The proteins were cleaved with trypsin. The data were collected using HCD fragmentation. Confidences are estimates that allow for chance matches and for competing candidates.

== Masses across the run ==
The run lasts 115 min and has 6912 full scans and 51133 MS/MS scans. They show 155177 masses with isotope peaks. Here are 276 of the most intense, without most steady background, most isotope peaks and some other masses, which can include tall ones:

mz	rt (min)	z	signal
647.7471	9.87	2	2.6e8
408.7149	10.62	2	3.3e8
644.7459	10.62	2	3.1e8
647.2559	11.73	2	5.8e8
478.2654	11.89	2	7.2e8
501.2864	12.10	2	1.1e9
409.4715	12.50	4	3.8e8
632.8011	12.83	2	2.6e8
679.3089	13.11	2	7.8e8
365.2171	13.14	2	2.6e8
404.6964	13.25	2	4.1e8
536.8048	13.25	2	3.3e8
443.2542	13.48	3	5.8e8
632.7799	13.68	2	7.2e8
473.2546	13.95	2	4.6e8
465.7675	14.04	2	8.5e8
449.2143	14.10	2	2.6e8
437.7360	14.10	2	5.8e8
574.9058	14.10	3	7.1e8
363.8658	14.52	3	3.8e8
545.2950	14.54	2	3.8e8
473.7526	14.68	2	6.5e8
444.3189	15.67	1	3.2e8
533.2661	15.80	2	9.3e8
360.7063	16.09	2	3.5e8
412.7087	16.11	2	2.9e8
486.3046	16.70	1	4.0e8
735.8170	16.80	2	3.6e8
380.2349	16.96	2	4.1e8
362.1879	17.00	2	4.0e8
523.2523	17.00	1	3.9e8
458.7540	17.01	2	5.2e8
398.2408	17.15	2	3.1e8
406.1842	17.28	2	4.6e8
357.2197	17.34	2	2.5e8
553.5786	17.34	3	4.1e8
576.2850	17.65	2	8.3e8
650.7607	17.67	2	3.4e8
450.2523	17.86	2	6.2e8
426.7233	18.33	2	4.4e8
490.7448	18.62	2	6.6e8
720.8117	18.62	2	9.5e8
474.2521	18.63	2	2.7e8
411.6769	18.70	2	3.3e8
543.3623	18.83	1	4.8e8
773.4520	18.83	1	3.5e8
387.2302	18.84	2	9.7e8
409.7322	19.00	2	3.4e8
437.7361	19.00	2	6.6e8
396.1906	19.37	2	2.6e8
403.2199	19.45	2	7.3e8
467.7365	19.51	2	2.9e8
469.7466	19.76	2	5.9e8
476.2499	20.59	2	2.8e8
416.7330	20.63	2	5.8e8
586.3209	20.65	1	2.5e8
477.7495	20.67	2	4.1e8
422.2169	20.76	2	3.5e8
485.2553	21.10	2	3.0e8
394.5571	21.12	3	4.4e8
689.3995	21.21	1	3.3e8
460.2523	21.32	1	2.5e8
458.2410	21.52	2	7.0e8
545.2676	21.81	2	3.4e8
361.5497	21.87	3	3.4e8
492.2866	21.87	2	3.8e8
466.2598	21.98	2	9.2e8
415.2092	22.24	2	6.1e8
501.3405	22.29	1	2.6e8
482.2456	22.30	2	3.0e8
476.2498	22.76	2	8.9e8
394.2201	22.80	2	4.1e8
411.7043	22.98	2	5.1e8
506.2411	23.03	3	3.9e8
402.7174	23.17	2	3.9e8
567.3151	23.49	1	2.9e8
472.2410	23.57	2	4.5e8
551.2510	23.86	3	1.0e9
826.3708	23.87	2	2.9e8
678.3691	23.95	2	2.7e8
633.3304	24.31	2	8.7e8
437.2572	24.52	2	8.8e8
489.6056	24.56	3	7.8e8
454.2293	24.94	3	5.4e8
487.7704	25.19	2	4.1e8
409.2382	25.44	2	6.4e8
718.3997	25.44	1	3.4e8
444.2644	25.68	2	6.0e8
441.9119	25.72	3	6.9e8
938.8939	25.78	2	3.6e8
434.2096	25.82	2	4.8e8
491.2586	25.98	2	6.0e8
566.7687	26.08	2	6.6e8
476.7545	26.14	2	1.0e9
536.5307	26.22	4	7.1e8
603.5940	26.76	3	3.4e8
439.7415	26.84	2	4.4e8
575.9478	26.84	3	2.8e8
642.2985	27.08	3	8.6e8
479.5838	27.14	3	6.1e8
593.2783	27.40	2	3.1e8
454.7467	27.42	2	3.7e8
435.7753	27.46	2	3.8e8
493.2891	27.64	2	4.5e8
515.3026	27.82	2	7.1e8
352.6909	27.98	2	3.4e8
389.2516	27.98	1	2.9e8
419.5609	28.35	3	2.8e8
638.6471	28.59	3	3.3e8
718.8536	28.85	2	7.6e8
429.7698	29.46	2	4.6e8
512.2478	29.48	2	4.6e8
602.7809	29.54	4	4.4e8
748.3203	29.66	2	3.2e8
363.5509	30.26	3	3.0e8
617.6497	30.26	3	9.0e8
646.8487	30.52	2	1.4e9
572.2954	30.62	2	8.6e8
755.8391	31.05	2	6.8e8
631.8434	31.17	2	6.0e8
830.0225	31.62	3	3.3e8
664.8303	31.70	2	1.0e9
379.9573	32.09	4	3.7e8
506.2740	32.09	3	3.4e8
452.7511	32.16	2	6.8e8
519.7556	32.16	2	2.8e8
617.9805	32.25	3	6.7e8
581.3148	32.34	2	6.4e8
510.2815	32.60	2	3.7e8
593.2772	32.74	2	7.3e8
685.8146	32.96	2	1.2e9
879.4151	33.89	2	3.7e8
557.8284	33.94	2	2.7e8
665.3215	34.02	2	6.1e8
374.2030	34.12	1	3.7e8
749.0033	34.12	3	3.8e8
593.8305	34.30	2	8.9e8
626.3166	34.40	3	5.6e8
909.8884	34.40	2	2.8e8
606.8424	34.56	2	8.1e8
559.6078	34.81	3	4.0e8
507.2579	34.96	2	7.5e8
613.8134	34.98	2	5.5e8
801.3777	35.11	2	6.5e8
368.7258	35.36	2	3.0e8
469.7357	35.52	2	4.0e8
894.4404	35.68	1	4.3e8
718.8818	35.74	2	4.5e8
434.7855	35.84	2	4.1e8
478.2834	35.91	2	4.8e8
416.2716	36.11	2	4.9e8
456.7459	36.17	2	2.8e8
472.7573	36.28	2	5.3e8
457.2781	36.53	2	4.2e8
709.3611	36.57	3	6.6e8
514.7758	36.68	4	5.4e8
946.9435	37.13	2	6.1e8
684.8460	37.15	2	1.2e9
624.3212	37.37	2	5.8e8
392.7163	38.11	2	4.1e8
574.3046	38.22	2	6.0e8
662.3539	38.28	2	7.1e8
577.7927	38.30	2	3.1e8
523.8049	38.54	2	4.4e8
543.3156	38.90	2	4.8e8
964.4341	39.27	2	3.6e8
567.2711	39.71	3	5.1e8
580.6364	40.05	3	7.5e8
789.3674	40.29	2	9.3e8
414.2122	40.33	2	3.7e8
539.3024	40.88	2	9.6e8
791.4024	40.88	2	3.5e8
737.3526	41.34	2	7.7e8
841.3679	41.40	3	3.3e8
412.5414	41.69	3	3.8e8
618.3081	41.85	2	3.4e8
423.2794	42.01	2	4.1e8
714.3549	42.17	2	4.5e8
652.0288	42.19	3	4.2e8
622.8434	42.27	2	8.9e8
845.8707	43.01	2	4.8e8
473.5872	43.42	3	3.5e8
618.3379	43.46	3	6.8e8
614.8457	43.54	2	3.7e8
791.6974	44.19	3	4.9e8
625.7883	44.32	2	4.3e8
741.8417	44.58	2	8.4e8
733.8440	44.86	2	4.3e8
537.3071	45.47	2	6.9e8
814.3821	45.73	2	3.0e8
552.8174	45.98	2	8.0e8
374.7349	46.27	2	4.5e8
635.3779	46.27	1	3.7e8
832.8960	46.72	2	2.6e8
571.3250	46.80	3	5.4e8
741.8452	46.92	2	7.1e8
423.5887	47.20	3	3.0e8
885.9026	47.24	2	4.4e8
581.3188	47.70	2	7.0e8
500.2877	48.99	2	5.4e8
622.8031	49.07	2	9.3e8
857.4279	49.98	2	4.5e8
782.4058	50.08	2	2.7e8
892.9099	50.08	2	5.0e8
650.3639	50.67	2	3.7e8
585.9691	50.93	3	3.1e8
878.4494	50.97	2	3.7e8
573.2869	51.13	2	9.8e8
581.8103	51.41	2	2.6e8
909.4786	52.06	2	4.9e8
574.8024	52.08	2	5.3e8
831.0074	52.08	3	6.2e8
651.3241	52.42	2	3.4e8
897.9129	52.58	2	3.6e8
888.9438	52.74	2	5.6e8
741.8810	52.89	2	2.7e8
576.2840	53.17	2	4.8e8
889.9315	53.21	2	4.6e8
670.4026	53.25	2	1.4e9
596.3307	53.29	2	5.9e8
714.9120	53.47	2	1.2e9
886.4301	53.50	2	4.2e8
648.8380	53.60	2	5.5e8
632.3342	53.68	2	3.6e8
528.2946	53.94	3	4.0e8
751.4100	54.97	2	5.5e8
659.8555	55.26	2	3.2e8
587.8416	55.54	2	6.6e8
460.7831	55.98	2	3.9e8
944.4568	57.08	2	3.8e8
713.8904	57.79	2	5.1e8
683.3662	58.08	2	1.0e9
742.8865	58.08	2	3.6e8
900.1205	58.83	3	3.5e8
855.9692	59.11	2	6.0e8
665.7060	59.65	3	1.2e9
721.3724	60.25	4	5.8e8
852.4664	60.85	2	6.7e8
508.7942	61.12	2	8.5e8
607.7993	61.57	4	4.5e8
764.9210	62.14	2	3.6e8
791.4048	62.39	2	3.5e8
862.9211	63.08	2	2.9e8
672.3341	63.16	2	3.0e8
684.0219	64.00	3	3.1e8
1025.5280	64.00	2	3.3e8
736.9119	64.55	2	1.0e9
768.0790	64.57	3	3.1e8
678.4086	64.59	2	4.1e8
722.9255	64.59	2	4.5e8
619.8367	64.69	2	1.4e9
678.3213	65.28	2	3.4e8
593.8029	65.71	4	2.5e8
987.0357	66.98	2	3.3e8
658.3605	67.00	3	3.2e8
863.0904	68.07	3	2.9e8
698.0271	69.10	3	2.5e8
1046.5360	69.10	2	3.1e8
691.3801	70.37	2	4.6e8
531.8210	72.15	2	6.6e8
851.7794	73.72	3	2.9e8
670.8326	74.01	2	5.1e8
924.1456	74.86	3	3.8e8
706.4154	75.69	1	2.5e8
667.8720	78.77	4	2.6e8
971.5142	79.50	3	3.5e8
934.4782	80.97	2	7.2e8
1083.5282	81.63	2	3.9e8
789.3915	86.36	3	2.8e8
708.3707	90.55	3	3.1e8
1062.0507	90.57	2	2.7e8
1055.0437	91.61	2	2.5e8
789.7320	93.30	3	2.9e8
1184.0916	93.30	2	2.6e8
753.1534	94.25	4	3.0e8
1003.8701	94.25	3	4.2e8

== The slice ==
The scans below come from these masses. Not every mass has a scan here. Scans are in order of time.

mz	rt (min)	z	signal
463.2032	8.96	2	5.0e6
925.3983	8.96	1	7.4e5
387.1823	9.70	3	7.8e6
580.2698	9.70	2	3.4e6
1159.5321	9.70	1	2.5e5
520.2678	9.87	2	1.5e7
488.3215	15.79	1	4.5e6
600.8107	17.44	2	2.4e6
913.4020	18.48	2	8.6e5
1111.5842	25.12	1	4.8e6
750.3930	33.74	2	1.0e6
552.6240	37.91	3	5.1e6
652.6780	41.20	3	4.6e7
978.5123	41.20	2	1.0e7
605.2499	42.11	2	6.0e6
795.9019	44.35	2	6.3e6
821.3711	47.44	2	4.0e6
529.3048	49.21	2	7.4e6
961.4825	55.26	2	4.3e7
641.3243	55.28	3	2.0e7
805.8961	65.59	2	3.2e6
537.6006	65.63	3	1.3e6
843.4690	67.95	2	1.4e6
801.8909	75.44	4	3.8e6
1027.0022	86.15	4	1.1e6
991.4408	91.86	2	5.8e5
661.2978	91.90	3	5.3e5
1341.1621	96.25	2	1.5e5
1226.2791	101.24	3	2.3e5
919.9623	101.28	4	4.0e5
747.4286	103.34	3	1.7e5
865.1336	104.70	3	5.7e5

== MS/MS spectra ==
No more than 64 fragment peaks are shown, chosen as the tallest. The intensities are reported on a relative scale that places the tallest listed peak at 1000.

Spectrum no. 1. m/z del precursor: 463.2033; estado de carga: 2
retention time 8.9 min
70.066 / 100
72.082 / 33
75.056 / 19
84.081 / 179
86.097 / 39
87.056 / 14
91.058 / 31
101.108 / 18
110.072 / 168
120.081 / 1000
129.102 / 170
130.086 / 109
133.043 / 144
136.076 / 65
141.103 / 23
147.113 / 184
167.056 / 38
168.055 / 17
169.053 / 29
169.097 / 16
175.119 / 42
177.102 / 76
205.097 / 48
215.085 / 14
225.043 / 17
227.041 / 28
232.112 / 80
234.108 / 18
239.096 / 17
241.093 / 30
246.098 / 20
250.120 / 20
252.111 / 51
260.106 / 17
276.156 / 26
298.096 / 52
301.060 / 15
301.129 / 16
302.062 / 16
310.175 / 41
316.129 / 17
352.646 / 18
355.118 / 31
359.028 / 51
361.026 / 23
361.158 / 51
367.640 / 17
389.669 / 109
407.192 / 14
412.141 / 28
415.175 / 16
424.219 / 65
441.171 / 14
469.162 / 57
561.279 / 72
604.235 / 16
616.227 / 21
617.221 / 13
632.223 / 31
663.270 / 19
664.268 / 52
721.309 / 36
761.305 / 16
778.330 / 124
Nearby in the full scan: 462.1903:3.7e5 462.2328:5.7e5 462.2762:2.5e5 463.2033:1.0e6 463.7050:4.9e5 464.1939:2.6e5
Ions assigned: y1 at 147.113, y2 at 310.175, y3 at 424.219, y4 at 561.279, y5 at 721.309, y5++ at 361.158, y6 at 778.330, y6++ at 389.669, b2 at 205.097, b5 at 616.227, y1-H2O at 129.102, y1-NH3 at 130.086, y3-NH3 at 407.192, y5-NH3++ at 352.646, y6-NH3 at 761.305, a2 at 177.102, internal HN at 252.111, internal C[Carbamidomethyl]H at 298.096, internal GC[Carbamidomethyl]H at 355.118, internal C[Carbamidomethyl]HN at 412.141, internal HNY at 415.175, internal GC[Carbamidomethyl]HN at 469.162, imm(K-NH3) at 84.081, imm(N) at 87.056, imm(K) at 101.108, imm(H) at 110.072, imm(F) at 120.081, imm(C(cam)) at 133.043, imm(Y) at 136.076
Top hit: FGC[Carbamidomethyl]HNYK
Certainty: confident
Alternative assignments: none

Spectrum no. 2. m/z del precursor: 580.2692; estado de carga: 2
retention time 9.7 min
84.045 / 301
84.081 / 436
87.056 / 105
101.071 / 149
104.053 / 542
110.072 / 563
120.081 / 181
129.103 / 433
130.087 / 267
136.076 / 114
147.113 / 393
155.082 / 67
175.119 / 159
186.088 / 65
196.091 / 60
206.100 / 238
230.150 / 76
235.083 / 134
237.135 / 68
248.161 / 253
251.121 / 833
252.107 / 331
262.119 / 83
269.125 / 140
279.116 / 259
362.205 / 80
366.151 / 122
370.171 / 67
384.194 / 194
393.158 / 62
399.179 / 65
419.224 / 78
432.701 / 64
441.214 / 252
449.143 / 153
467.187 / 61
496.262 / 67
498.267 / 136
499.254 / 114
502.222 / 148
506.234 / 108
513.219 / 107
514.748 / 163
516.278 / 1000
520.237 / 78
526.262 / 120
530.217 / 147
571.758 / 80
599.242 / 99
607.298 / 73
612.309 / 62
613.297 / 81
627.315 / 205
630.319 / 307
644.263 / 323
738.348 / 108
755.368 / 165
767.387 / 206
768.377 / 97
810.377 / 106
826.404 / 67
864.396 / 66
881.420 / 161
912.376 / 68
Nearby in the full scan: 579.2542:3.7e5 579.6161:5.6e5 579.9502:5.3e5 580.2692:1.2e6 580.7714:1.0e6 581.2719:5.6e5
Ions assigned: y1 at 147.113, y2 at 248.161, y3 at 362.205, y4 at 419.224, y5 at 516.278, y6 at 630.319, y7 at 767.387, y7++ at 384.194, y8 at 881.420, y8++ at 441.214, y9++ at 514.748, b2 at 279.116, b3 at 393.158, b4 at 530.217, b5 at 644.263, b8 at 912.376, y1-H2O at 129.103, y1-NH3 at 130.087, y2-H2O at 230.150, y5-H2O at 498.267, y5-NH3 at 499.254, y6-H2O at 612.309, y6-NH3 at 613.297, y8-NH3 at 864.396, y8-NH3++ at 432.701, y9-NH3++ at 506.234, a2 at 251.121, a4 at 502.222, parent-NH3++ at 571.758, internal PG at 155.082, internal NH at 252.107, internal FN at 262.119, internal NPG at 269.125, internal NHN at 366.151, internal PGNT at 370.171, internal FNH at 399.179, internal FNHN at 513.219, imm(K-NH3) at 84.081, imm(N) at 87.056, imm(M) at 104.053, imm(H) at 110.072, imm(F) at 120.081
Top hit: MFNHNPGNTK
Certainty: confident
Alternative assignments: none

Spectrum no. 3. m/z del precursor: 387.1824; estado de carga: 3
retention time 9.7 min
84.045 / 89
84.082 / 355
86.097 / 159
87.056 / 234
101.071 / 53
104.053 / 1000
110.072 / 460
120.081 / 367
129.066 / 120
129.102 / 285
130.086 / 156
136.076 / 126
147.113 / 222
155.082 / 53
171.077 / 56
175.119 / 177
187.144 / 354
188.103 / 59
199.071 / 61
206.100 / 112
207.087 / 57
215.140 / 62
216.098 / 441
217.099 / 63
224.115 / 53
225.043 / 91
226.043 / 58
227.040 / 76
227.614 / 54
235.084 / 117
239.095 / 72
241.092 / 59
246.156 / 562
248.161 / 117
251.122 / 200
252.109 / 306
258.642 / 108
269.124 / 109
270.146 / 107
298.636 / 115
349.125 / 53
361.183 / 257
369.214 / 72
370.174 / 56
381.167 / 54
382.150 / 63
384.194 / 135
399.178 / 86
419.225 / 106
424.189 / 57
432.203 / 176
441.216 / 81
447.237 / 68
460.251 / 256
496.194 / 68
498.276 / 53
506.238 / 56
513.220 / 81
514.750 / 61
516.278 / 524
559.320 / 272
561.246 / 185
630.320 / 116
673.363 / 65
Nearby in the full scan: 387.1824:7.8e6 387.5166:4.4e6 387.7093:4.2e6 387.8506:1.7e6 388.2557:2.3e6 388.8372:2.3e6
Same neutral mass as scan 2, at another charge and at about the same time. Shared peaks include scan 2's y1, y2, y4, y5, y6, y7++, y8++ and y9++.
Ions assigned: y1 at 147.113, y2 at 248.161, y4 at 419.225, y5 at 516.278, y5++ at 258.642, y6 at 630.320, y7++ at 384.194, y8++ at 441.216, y9++ at 514.750, y1-H2O at 129.102, y1-NH3 at 130.086, y9-NH3++ at 506.238, a2 at 251.122, internal NPG at 269.124, internal PGNT at 370.174, internal FNH at 399.178, internal FNHN at 513.220, imm(K-NH3) at 84.082, imm(N) at 87.056, imm(M) at 104.053, imm(H) at 110.072, imm(F) at 120.081
Top hit: MFNHNPGNTK
Certainty: confident
Alternative assignments: none

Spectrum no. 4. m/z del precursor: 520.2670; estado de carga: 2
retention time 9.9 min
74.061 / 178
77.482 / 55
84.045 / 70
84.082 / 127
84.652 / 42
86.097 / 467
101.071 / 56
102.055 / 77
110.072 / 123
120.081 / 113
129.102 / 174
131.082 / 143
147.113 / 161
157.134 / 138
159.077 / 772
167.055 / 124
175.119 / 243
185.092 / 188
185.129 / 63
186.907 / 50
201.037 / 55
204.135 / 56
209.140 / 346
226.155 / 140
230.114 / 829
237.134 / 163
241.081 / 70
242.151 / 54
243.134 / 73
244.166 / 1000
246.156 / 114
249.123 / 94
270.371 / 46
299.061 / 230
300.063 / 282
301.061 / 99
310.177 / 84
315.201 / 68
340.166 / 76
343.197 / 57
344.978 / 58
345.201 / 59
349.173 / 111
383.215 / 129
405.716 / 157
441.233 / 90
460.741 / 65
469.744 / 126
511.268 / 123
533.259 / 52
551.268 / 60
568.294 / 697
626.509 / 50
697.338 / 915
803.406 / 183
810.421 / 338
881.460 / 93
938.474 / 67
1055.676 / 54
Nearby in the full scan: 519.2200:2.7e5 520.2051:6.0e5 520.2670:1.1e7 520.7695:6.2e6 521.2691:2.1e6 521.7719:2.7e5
Ions assigned: y1 at 175.119, y2 at 246.156, y3 at 383.215, y5 at 568.294, y6 at 697.338, y6++ at 349.173, y7 at 810.421, y7++ at 405.716, y8 at 881.460, y8++ at 441.233, y9 at 938.474, y9++ at 469.744, b2 at 159.077, b3 at 230.114, b4 at 343.197, y5-NH3 at 551.268, y6-H2O++ at 340.166, y9-H2O++ at 460.741, a1 at 74.061, a2 at 131.082, a4 at 315.201, internal AL-CO at 157.134, internal AL at 185.129, internal GAL at 242.151, internal LE at 243.134, imm(E-H2O) at 84.045, imm(L/I) at 86.097, imm(Q) at 101.071, imm(E) at 102.055, imm(H) at 110.072
Top hit: TGALEGQHAR
Certainty: confident
Alternative assignments: none

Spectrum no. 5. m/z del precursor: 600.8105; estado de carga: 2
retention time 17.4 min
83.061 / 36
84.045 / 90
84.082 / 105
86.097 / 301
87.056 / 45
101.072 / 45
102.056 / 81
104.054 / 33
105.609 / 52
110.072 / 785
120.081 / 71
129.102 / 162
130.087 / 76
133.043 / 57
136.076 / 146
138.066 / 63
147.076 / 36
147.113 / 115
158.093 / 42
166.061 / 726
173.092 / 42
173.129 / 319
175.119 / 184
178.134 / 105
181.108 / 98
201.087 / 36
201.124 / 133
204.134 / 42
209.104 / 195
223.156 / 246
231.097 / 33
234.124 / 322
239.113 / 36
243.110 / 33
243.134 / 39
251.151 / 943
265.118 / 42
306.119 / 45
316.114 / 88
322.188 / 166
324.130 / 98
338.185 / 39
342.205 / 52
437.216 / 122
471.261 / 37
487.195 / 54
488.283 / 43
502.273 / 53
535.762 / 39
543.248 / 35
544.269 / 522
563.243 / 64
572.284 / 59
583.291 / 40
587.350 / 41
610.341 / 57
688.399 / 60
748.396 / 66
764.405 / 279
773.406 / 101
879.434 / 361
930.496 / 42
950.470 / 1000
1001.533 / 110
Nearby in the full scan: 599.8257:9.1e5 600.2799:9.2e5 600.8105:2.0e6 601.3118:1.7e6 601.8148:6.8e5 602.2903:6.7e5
Ions assigned: y1 at 175.119, y5 at 502.273, y7 at 764.405, y8 at 879.434, y9 at 950.470, y10++ at 544.269, b2 at 251.151, b3 at 322.188, b4 at 437.216, y1-NH3 at 158.093, a2 at 223.156, internal HA-CO at 181.108, internal HA at 209.104, internal HAD at 324.130, internal HADY at 487.195, imm(L/I) at 86.097, imm(N) at 87.056, imm(H) at 110.072, imm(Y) at 136.076
Top hit: IHADYVNAAAR
Certainty: confident
Alternative assignments: none

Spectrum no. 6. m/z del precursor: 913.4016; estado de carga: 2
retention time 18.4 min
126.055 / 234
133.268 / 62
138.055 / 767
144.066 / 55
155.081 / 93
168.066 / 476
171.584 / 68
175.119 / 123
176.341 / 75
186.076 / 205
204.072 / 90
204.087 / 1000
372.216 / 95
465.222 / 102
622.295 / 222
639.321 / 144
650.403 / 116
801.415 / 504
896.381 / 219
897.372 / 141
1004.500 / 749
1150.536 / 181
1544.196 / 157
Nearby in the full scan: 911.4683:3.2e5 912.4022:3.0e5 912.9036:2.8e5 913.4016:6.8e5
Ions assigned: none
Top hit: no peptide assigned

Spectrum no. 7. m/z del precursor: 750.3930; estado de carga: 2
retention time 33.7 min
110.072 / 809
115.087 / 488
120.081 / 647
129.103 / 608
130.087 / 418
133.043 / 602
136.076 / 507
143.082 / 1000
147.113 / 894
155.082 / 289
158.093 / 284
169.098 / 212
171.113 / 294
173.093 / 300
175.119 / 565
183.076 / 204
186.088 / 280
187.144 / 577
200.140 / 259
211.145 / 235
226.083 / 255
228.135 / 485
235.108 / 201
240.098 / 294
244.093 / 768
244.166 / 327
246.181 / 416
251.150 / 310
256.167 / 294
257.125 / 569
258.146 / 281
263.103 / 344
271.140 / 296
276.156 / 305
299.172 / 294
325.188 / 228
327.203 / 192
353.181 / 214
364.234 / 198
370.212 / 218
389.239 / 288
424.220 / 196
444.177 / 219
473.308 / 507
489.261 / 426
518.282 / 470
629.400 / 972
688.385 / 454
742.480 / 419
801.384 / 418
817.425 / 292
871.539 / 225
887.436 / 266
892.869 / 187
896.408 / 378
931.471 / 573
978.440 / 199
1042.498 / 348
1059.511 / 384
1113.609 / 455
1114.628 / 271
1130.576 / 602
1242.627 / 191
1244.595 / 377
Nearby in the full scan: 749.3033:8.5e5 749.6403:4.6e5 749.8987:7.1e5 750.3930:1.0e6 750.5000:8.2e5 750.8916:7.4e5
Ions assigned: y1 at 147.113, y2 at 276.156, y3 at 389.239, y4 at 518.282, y6 at 688.385, y7 at 817.425, y8 at 931.471, y9 at 1059.511, y10 at 1130.576, y11 at 1244.595, b2 at 143.082, b3 at 256.167, b4 at 370.212, y1-H2O at 129.103, y1-NH3 at 130.087, y2-H2O at 258.146, y9-NH3 at 1042.498, b4-NH3 at 353.181, b5-NH3 at 424.220, a2 at 115.087, internal ALN at 299.172
Top hit: AALNAQNEGLELEK
Certainty: confident
Alternative assignments: none
Further peaks fit a co-eluting peptide: AANEDQQIGVNIVK (2+), giving y2 at 246.181, b3 at 257.125, y4 at 473.308, y6 at 629.400, y7 at 742.480

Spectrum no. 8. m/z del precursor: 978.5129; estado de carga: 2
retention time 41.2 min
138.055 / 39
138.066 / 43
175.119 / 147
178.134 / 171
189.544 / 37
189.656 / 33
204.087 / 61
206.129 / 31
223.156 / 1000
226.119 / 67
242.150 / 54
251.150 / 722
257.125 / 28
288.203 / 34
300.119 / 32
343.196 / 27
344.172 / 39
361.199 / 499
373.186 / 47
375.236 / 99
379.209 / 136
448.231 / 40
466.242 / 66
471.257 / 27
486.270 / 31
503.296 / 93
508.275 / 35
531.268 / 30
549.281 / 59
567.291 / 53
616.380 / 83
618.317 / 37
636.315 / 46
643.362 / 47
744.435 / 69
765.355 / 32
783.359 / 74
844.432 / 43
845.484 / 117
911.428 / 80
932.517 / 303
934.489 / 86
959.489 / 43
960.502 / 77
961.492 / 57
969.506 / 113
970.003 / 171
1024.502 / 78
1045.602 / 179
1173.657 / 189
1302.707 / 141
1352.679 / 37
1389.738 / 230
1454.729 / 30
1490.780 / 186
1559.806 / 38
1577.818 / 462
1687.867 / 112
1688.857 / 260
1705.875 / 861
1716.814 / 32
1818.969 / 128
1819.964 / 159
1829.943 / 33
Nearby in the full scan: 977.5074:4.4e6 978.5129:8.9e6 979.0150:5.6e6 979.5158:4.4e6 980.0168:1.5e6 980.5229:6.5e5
Ions assigned: y1 at 175.119, y2 at 288.203, y3 at 375.236, y4 at 503.296, y5 at 616.380, y6 at 744.435, y7 at 845.484, y8 at 932.517, y9 at 1045.602, y10 at 1173.657, y11 at 1302.707, y12 at 1389.738, y13 at 1490.780, y14 at 1577.818, y15 at 1705.875, y16 at 1818.969, b2 at 251.150, b3 at 379.209, b4 at 466.242, b5 at 567.291, b7 at 783.359, b8 at 911.428, b9 at 1024.502, y4-NH3 at 486.270, y14-H2O at 1559.806, y15-H2O at 1687.867, y15-NH3 at 1688.857, y15-H2O++ at 844.432, b3-H2O at 361.199, b4-H2O at 448.231, b5-H2O at 549.281, b6-H2O at 636.315, b7-H2O at 765.355, a2 at 223.156, parent-H2O++ at 969.506, parent-NH3++ at 970.003, internal IQ at 242.150, internal TQL at 343.196, internal TQLQ at 471.257, y16 isotope at 1819.964
Top hit: HIQSTSEQLSTQLQSLR
Certainty: confident
Alternative assignments: none

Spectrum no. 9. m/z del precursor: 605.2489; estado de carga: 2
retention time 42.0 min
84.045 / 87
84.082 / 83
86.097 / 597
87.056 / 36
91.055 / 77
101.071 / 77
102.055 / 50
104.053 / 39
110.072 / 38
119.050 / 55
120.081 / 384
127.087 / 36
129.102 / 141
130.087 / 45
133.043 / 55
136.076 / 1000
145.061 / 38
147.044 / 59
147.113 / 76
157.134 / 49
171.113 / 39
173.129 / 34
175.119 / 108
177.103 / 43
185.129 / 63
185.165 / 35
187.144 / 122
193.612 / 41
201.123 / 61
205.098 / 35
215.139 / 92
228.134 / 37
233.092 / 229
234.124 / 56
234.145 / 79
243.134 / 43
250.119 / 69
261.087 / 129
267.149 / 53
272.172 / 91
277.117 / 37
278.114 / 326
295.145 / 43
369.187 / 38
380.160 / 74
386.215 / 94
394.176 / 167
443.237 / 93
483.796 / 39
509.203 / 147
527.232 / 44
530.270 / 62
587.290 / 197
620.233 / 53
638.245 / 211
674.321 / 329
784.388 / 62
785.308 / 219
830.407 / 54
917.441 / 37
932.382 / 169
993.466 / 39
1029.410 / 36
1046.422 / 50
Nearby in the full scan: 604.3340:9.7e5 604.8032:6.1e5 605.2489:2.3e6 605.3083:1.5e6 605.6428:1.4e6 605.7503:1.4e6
Ions assigned: y1 at 147.113, y2 at 234.145, y3 at 394.176, y4 at 509.203, y5 at 638.245, y6 at 785.308, y7 at 932.382, y8 at 1046.422, b2 at 278.114, y1-H2O at 129.102, y1-NH3 at 130.087, y5-H2O at 620.233, b2-NH3 at 261.087, a2 at 250.119, internal FF-CO at 267.149, internal FE at 277.117, internal FF at 295.145, imm(E-H2O) at 84.045, imm(K-NH3) at 84.082, imm(N) at 87.056, imm(E) at 102.055, imm(F) at 120.081, imm(C(cam)) at 133.043, imm(Y) at 136.076
Top hit: YNFFEDC[Carbamidomethyl]SK
Certainty: confident
Alternative assignments: none
Further peaks fit a co-eluting peptide: LAAENGLDLSGVSGSGPGGR (3+), giving y1 at 175.119, b2 at 185.129, y4 at 386.215, y5 at 443.237, y6 at 530.270, y7 at 587.290, y8 at 674.321, b8 at 784.388, y10 at 830.407, y11 at 917.441

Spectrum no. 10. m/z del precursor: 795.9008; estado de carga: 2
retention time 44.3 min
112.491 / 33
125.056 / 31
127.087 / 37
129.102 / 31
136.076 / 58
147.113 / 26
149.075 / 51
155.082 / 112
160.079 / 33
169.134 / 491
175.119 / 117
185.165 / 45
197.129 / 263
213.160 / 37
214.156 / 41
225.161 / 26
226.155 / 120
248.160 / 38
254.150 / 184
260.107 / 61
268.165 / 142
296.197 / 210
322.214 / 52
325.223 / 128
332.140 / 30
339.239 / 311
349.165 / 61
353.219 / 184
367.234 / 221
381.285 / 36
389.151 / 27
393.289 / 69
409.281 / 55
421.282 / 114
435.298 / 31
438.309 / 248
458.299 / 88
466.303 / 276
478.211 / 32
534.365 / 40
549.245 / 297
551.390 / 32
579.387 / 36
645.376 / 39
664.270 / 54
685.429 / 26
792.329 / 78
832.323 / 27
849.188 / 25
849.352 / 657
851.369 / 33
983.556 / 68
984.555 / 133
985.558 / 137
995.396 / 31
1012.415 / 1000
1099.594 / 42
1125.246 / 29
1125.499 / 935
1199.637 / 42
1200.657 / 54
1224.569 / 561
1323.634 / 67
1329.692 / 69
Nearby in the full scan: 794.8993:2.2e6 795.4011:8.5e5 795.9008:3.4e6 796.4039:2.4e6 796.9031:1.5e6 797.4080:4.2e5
Ions assigned: y1 at 175.119, y3 at 349.165, y4 at 478.211, y5 at 549.245, y6 at 664.270, y7 at 792.329, y8 at 849.352, y9 at 1012.415, y10 at 1125.499, y11 at 1224.569, y12 at 1323.634, b3 at 268.165, b4 at 367.234, b5 at 466.303, b6 at 579.387, y3-NH3 at 332.140, y8-NH3 at 832.323, y9-NH3 at 995.396, a4 at 339.239, a5 at 438.309, a6 at 551.390, internal GP-CO at 127.087, internal GP at 155.082, internal PV-CO at 169.134, internal VI-CO at 185.165, internal PV at 197.129, internal VI at 213.160, internal GPV at 254.150, internal PVV at 296.197, internal GPVV at 353.219, internal PVVI at 409.281, imm(Y) at 136.076
Top hit: LGPVVIYGQDAECAR
Certainty: confident
Alternative assignments: none

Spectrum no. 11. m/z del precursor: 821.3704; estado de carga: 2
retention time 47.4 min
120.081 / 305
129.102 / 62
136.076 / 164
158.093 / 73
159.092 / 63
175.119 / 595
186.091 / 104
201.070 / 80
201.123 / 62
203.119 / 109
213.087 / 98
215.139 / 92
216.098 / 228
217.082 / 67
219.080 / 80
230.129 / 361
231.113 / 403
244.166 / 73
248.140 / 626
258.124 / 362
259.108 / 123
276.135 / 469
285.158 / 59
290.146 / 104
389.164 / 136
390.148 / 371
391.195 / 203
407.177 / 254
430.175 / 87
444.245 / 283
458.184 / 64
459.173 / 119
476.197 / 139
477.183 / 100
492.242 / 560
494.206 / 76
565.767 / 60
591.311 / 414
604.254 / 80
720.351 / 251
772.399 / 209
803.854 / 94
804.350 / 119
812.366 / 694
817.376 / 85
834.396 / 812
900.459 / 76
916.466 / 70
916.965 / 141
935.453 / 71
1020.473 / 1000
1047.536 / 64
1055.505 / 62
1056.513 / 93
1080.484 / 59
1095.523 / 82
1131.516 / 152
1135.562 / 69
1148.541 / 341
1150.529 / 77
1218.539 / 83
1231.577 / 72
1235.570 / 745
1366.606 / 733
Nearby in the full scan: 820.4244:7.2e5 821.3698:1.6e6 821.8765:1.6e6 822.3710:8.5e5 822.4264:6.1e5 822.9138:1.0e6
Ions assigned: y1 at 175.119, y2 at 290.146, y3 at 391.195, y4 at 492.242, y5 at 591.311, y6 at 720.351, y7 at 834.396, y8 at 1020.473, y9 at 1148.541, y10 at 1235.570, y11 at 1366.606, b2 at 276.135, b3 at 407.177, b4 at 494.206, y1-NH3 at 158.093, y7-NH3 at 817.376, y9-NH3 at 1131.516, y9-H2O++ at 565.767, y10-NH3 at 1218.539, b2-H2O at 258.124, b2-NH3 at 259.108, b3-H2O at 389.164, b3-NH3 at 390.148, b4-H2O at 476.197, b4-NH3 at 477.183, b5-H2O at 604.254, a2 at 248.140, parent-H2O++ at 812.366, internal MS-H2O at 201.070, internal VT at 201.123, internal SQ at 216.098, internal TD at 217.082, internal MS at 219.080, internal WNE at 430.175, imm(F) at 120.081, imm(W) at 159.092
Top hit: QFMSQWNEVTTDR
Certainty: confident
Alternative assignments: none

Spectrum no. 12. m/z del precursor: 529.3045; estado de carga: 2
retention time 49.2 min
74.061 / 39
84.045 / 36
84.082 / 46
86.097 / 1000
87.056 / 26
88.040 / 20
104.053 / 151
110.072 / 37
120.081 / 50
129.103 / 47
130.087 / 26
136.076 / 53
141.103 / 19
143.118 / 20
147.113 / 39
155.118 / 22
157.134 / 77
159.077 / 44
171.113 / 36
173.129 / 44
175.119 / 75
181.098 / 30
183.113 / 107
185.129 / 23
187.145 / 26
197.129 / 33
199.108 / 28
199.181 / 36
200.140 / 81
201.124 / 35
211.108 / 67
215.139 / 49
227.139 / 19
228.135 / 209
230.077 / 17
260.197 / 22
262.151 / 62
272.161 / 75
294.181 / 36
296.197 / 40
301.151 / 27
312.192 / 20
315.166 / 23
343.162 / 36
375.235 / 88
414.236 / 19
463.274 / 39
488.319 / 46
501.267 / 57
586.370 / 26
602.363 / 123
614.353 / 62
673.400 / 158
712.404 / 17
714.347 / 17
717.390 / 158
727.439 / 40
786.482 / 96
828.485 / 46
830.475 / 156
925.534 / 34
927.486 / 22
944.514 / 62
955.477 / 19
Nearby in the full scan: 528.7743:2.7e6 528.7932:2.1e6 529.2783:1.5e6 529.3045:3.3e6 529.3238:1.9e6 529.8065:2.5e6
Ions assigned: y1 at 175.119, y2 at 262.151, y3 at 375.235, y4 at 488.319, y5 at 602.363, y6 at 717.390, y7 at 830.475, y8 at 944.514, b2 at 228.135, y8-NH3 at 927.486, b2-NH3 at 211.108, a2 at 200.140, internal IS-CO at 173.129, internal IS-H2O at 183.113, internal IS at 201.124, internal DN at 230.077, internal NLD at 343.162, imm(L/I) at 86.097, imm(N) at 87.056, imm(D) at 88.040
Top hit: LNLDNIISR
Certainty: confident
Alternative assignments: none

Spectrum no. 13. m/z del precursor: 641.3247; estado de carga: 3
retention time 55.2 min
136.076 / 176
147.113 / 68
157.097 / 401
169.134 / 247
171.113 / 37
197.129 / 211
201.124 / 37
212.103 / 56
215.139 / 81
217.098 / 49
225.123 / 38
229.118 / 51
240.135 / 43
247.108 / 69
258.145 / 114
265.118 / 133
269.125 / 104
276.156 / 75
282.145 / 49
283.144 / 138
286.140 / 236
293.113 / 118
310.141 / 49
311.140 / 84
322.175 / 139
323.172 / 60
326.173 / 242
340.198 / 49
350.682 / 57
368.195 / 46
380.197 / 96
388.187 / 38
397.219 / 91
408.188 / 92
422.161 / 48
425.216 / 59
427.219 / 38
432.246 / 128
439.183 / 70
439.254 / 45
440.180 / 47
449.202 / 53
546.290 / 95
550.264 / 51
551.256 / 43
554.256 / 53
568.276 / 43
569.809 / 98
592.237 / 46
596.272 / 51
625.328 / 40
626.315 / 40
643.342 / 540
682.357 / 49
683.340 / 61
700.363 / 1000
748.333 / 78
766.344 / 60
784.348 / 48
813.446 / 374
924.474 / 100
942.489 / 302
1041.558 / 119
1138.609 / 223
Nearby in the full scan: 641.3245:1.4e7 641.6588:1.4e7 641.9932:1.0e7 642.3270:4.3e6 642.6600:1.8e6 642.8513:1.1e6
Ions assigned: y1 at 147.113, y2 at 276.156, y4 at 432.246, y5 at 546.290, y6 at 643.342, y6++ at 322.175, y7 at 700.363, y7++ at 350.682, y8 at 813.446, y9 at 942.489, y10 at 1041.558, y11 at 1138.609, y11++ at 569.809, b2 at 157.097, b3 at 286.140, b4 at 449.202, b5 at 596.272, b7 at 784.348, y6-H2O at 625.328, y6-NH3 at 626.315, y7-H2O at 682.357, y7-NH3 at 683.340, y9-H2O at 924.474, b7-H2O at 766.344, a3 at 258.145, a5 at 568.276, internal PV-CO at 169.134, internal LG at 171.113, internal PV at 197.129, internal VE-CO at 201.124, internal PN at 212.103, internal VE at 229.118, internal EY-CO at 265.118, internal GPN at 269.125, internal YF-CO at 283.144, internal EY at 293.113, internal YF at 311.140, internal PVE at 326.173, internal PNGV at 368.195, internal TPVE at 427.219, internal PVEL at 439.254, internal EYF at 440.180, imm(Y) at 136.076
Top hit: GVEYFSTPVELGPNGVEK
Certainty: confident
Alternative assignments: none

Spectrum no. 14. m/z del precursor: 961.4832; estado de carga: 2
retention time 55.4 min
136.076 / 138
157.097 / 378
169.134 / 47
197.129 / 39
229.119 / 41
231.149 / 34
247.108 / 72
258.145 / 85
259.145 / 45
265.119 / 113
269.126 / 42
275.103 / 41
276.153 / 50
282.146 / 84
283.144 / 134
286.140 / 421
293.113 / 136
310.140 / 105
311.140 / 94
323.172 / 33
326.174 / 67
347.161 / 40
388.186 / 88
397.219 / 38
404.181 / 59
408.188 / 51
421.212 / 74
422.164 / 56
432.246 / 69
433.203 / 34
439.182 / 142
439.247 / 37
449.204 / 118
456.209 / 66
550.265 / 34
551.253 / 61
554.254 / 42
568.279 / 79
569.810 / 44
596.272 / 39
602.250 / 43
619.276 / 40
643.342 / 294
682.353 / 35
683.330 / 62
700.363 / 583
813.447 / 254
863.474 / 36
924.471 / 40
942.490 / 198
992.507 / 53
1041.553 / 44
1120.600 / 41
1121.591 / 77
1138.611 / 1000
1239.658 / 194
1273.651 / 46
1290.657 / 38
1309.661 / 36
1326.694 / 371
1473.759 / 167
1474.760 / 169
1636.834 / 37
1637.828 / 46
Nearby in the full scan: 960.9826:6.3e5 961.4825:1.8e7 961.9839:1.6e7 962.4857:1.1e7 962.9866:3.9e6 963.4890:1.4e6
Same neutral mass as scan 13, at another charge and at about the same time. Recurring here: that scan's y4, y6, y7, y8, y9, y10, y11 and y11++.
Ions assigned: y2 at 276.153, y4 at 432.246, y6 at 643.342, y7 at 700.363, y8 at 813.447, y9 at 942.490, y10 at 1041.553, y11 at 1138.611, y11++ at 569.810, y12 at 1239.658, y13 at 1326.694, y14 at 1473.759, y15 at 1636.834, b2 at 157.097, b3 at 286.140, b4 at 449.204, b5 at 596.272, y7-H2O at 682.353, y7-NH3 at 683.330, y9-H2O at 924.471, y11-H2O at 1120.600, y11-NH3 at 1121.591, y13-NH3 at 1309.661, a3 at 258.145, a4 at 421.212, a5 at 568.279, internal PV-CO at 169.134, internal PV at 197.129, internal VE at 229.119, internal EY-CO at 265.119, internal GPN at 269.126, internal EY-H2O at 275.103, internal YF-CO at 283.144, internal EY at 293.113, internal YF at 311.140, internal PVE at 326.174, imm(Y) at 136.076, y14 isotope at 1474.760, y15 isotope at 1637.828
Top hit: GVEYFSTPVELGPNGVEK
Certainty: confident
Alternative assignments: none

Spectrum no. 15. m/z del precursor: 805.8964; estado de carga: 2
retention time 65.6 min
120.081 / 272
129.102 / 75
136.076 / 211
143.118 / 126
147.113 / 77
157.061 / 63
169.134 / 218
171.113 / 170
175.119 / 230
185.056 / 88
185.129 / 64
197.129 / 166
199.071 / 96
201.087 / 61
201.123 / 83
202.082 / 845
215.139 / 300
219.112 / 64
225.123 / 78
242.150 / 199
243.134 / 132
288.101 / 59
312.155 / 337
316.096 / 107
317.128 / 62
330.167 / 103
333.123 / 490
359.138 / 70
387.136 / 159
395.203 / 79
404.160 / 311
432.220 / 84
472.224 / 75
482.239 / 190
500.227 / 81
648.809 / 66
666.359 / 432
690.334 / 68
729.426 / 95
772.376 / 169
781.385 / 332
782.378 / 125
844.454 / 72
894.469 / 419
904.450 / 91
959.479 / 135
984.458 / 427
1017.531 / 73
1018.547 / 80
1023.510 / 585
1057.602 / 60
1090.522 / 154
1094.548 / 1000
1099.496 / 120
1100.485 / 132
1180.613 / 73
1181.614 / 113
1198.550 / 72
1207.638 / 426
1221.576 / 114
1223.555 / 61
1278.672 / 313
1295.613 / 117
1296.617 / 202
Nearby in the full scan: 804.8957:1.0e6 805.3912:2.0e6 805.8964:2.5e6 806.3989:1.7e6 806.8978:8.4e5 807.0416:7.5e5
Ions assigned: y1 at 175.119, y3 at 395.203, y4 at 482.239, y6 at 666.359, y7 at 781.385, y8 at 894.469, y9 at 1023.510, y10 at 1094.548, y11 at 1207.638, y12 at 1278.672, b2 at 202.082, b3 at 333.123, b4 at 404.160, b2-NH3 at 185.056, b3-NH3 at 316.096, b4-NH3 at 387.136, internal AL at 185.129, internal AE at 201.087, internal LS at 201.123, internal NMA at 317.128, imm(Y) at 136.076
Top hit: SNMALAEIDALSGYR
Certainty: confident
Alternative assignments: none
Further peaks fit a co-eluting peptide: ELAPVDPDWFYTR (2+), giving b2 at 243.134, y5 at 772.376, y7 at 984.458, y9 at 1198.550, y10 at 1295.613

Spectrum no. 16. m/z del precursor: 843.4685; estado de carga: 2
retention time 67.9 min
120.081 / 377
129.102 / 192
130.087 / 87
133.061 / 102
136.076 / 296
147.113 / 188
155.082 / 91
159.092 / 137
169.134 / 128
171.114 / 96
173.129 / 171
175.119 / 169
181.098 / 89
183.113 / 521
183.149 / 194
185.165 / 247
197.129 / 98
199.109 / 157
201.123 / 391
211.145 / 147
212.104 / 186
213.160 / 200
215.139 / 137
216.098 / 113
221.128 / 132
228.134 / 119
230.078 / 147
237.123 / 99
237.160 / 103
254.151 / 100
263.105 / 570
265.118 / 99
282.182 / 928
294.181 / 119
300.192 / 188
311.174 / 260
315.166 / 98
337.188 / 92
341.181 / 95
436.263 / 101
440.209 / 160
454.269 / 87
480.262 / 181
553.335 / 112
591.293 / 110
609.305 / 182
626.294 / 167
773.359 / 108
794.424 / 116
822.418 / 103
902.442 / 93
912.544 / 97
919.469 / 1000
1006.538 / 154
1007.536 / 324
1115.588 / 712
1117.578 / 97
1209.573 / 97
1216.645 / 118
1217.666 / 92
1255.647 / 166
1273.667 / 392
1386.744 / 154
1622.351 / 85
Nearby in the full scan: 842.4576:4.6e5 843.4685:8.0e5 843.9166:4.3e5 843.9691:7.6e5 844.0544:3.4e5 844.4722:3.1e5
Ions assigned: y1 at 147.113, y2 at 294.181, y3 at 480.262, y4 at 609.305, y6 at 822.418, y7 at 919.469, y9 at 1115.588, y10 at 1216.645, y11 at 1273.667, y12 at 1386.744, b2 at 201.123, b3 at 300.192, y1-H2O at 129.102, y1-NH3 at 130.087, y4-H2O at 591.293, y7-NH3 at 902.442, y11-H2O at 1255.647, b2-H2O at 183.113, b3-H2O at 282.182, b6-H2O at 553.335, a2 at 173.129, internal PV-CO at 169.134, internal IG at 171.114, internal TP-H2O at 181.098, internal VI-CO at 185.165, internal PV at 197.129, internal TP at 199.109, internal PN at 212.104, internal VI at 213.160, internal VPN at 311.174, internal PNVEW at 626.294, internal PNVEWF at 773.359, imm(F) at 120.081, imm(W) at 159.092
Top hit: VTVIGTPVPNVEWFK
Certainty: confident
Alternative assignments: none

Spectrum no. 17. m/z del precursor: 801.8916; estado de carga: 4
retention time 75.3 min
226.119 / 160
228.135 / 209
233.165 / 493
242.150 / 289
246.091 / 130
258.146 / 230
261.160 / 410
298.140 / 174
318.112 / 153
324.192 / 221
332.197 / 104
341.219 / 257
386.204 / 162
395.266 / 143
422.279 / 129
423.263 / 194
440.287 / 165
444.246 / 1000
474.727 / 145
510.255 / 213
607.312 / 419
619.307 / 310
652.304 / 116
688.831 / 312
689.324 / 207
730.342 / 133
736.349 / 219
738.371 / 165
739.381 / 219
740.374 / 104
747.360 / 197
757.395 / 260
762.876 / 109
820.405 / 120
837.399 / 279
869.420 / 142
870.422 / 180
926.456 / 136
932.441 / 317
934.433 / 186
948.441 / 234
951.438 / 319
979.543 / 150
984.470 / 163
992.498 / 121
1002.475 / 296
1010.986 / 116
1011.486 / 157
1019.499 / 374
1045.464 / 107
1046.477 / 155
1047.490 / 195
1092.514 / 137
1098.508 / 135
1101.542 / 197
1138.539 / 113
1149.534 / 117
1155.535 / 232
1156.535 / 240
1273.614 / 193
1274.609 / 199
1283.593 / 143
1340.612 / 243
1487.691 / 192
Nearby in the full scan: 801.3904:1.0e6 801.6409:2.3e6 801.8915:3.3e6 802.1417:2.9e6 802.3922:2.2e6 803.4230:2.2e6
Ions assigned: y4 at 444.246, y5 at 607.312, y6 at 736.349, y7 at 837.399, y8 at 951.438, y9 at 1098.508, y10 at 1155.535, y12 at 1283.593, y13 at 1340.612, y14 at 1487.691, b2 at 261.160, b3 at 332.197, b9 at 948.441, y2-H2O at 258.146, a2 at 233.165, internal PAE at 298.140, internal VQI at 341.219, internal TNAV at 386.204, y10 isotope at 1156.535
Top hit: LFASDTANQAATNAVQIFGGAGFNTEYPAEK at M+1
Certainty: fairly confident
Alternative assignments: none

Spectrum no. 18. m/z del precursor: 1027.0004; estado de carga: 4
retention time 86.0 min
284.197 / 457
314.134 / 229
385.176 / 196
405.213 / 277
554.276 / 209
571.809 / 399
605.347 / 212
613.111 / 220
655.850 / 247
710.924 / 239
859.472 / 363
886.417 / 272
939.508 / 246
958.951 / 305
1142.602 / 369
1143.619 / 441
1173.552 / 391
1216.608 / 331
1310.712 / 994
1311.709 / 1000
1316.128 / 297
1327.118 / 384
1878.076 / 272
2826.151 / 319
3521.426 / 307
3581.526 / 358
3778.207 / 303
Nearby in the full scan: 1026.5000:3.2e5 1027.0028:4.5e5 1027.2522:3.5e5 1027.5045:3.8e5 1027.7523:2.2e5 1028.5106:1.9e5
Ions assigned: y7 at 859.472, y9 at 1142.602, y9++ at 571.809, y10+++ at 405.213, y11 at 1310.712, y11++ at 655.850, y17++ at 958.951, b3 at 284.197, b10 at 939.508, internal PSE at 314.134, y11 isotope at 1311.709
Top hit: IIGAPSEASIMQQFDGITQAQMASSDDPAPWSLHSFIR at M+2
Certainty: tentative
Alternative assignments: none

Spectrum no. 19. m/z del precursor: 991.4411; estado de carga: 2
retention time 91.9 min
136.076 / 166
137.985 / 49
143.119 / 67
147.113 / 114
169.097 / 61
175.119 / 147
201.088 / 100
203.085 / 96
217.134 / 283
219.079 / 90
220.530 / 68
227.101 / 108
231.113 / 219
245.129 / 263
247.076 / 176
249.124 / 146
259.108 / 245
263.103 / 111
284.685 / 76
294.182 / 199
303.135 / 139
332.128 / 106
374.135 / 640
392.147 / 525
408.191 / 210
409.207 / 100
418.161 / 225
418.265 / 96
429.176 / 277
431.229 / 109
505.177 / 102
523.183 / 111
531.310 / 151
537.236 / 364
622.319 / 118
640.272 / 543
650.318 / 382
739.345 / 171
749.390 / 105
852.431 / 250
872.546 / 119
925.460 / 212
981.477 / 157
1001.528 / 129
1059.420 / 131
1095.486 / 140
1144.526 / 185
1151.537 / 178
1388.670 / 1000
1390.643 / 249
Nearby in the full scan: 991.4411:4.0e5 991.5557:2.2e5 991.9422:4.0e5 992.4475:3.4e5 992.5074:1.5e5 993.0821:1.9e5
Ions assigned: y1 at 147.113, y2 at 294.182, y3 at 409.207, y5 at 640.272, y6 at 739.345, y7 at 852.431, y8 at 981.477, y9 at 1144.526, y11 at 1388.670, b3 at 392.147, b4 at 523.183, b2-H2O at 259.108, b3-H2O at 374.135, b4-H2O at 505.177, a2 at 249.124, internal AP at 169.097, internal MA at 203.085, internal PF-CO at 217.134, internal DM-CO at 219.079, internal PF at 245.129, internal DM at 247.076, internal FD at 263.103, internal PFY at 408.191, internal PFYE at 537.236, internal PFYEL at 650.318, internal PFYELV at 749.390, imm(Y) at 136.076
Top hit: EFDMAPFYELVC[Carbamidomethyl]ADFK
Certainty: confident
Alternative assignments: none

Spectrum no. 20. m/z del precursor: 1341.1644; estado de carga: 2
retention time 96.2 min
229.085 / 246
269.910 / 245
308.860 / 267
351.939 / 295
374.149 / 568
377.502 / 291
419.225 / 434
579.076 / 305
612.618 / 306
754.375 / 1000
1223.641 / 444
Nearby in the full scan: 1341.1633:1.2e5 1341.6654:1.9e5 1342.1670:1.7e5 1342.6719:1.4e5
Ions assigned: y5 at 419.225, y8 at 754.375, b3 at 374.149
Top hit: MNQIDEDATLSQLANALVTSFGASGK
Certainty: tentative
Alternative assignments: none

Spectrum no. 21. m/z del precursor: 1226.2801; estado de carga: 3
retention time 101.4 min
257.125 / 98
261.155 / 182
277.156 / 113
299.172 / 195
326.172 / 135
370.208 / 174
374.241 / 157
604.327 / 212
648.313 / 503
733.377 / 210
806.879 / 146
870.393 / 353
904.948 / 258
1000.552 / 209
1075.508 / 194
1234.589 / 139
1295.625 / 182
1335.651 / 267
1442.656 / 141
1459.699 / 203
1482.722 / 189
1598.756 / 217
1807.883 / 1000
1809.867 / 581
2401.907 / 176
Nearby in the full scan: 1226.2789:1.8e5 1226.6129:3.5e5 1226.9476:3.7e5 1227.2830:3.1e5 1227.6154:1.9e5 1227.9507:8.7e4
Ions assigned: y2 at 261.155, y3 at 374.241, y5 at 604.327, y6 at 733.377, y10 at 1234.589, y11 at 1335.651, y12 at 1482.722, y15 at 1807.883, b3 at 370.208, b7 at 870.393, b11 at 1295.625, internal QQ at 257.125, internal LY at 277.156, internal IAN at 299.172, internal PLD at 326.172
Top hit: LQQQEQDPTNLYIANLPLDFTEQMLETELNK
Certainty: fairly confident
Alternative assignments: none

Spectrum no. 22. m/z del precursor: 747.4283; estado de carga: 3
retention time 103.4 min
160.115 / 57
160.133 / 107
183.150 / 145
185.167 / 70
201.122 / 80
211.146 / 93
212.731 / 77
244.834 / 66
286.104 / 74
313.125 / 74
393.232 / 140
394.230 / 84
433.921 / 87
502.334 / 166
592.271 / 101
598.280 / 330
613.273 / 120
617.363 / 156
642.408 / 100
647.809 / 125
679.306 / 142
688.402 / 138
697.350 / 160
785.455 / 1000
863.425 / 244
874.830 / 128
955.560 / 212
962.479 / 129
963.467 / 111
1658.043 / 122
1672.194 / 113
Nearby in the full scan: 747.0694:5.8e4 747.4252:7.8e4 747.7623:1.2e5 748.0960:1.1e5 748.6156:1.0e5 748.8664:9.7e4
Ions assigned: y4 at 502.334, y5 at 617.363, y6 at 688.402, y7 at 785.455, y7++ at 393.232, y9 at 955.560, b6 at 679.306, b8 at 863.425, b9 at 962.479, internal PL-CO at 183.150, internal PL at 211.146
Top hit: YN[Deamidated]GITEALVPLLGIPADLITR
Certainty: leaning
Alternative assignments: none

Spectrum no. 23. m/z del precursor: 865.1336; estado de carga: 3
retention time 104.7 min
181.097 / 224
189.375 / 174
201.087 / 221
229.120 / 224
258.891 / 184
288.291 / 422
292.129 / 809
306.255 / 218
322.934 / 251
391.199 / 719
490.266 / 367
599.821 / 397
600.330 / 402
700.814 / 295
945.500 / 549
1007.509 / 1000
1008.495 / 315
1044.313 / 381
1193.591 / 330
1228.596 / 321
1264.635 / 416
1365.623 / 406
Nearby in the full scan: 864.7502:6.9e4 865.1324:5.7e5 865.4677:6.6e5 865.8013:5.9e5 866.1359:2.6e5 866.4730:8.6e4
Ions assigned: y9 at 1007.509, y11 at 1193.591, y12 at 1264.635, b2 at 292.129, b3 at 391.199, b4 at 490.266, b8 at 945.500, internal AE at 201.087, internal VE at 229.120
Top hit: YQVVVENIVTAIASVAEAAEELFK
Certainty: fairly confident
Alternative assignments: none

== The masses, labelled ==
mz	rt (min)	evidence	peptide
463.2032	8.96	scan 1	FGC[Carbamidomethyl]HNYK
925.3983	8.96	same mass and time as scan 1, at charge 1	FGC[Carbamidomethyl]HNYK
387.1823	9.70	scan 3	MFNHNPGNTK
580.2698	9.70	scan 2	MFNHNPGNTK
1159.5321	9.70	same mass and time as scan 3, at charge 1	MFNHNPGNTK
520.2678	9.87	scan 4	TGALEGQHAR
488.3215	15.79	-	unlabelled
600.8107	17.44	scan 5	IHADYVNAAAR
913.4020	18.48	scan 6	unlabelled
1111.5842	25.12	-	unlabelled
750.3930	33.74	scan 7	AALNAQNEGLELEK
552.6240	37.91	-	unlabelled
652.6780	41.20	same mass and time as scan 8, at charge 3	HIQSTSEQLSTQLQSLR
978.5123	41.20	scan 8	HIQSTSEQLSTQLQSLR
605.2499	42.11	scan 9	YNFFEDC[Carbamidomethyl]SK
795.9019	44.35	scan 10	LGPVVIYGQDAECAR
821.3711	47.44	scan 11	QFMSQWNEVTTDR
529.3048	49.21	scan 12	LNLDNIISR
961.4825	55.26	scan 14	GVEYFSTPVELGPNGVEK
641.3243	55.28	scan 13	GVEYFSTPVELGPNGVEK
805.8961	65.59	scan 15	SNMALAEIDALSGYR
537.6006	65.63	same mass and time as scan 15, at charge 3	SNMALAEIDALSGYR
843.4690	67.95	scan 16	VTVIGTPVPNVEWFK
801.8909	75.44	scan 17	LFASDTANQAATNAVQIFGGAGFNTEYPAEK at M+1
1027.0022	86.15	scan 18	IIGAPSEASIMQQFDGITQAQMASSDDPAPWSLHSFIR at M+2 (only a guess)
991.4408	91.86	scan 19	EFDMAPFYELVC[Carbamidomethyl]ADFK
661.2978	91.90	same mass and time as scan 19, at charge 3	EFDMAPFYELVC[Carbamidomethyl]ADFK
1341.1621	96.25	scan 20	MNQIDEDATLSQLANALVTSFGASGK (uncertain)
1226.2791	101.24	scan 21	LQQQEQDPTNLYIANLPLDFTEQMLETELNK
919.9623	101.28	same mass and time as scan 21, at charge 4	LQQQEQDPTNLYIANLPLDFTEQMLETELNK
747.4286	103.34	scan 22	YN[Deamidated]GITEALVPLLGIPADLITR (uncertain)
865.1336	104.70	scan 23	YQVVVENIVTAIASVAEAAEELFK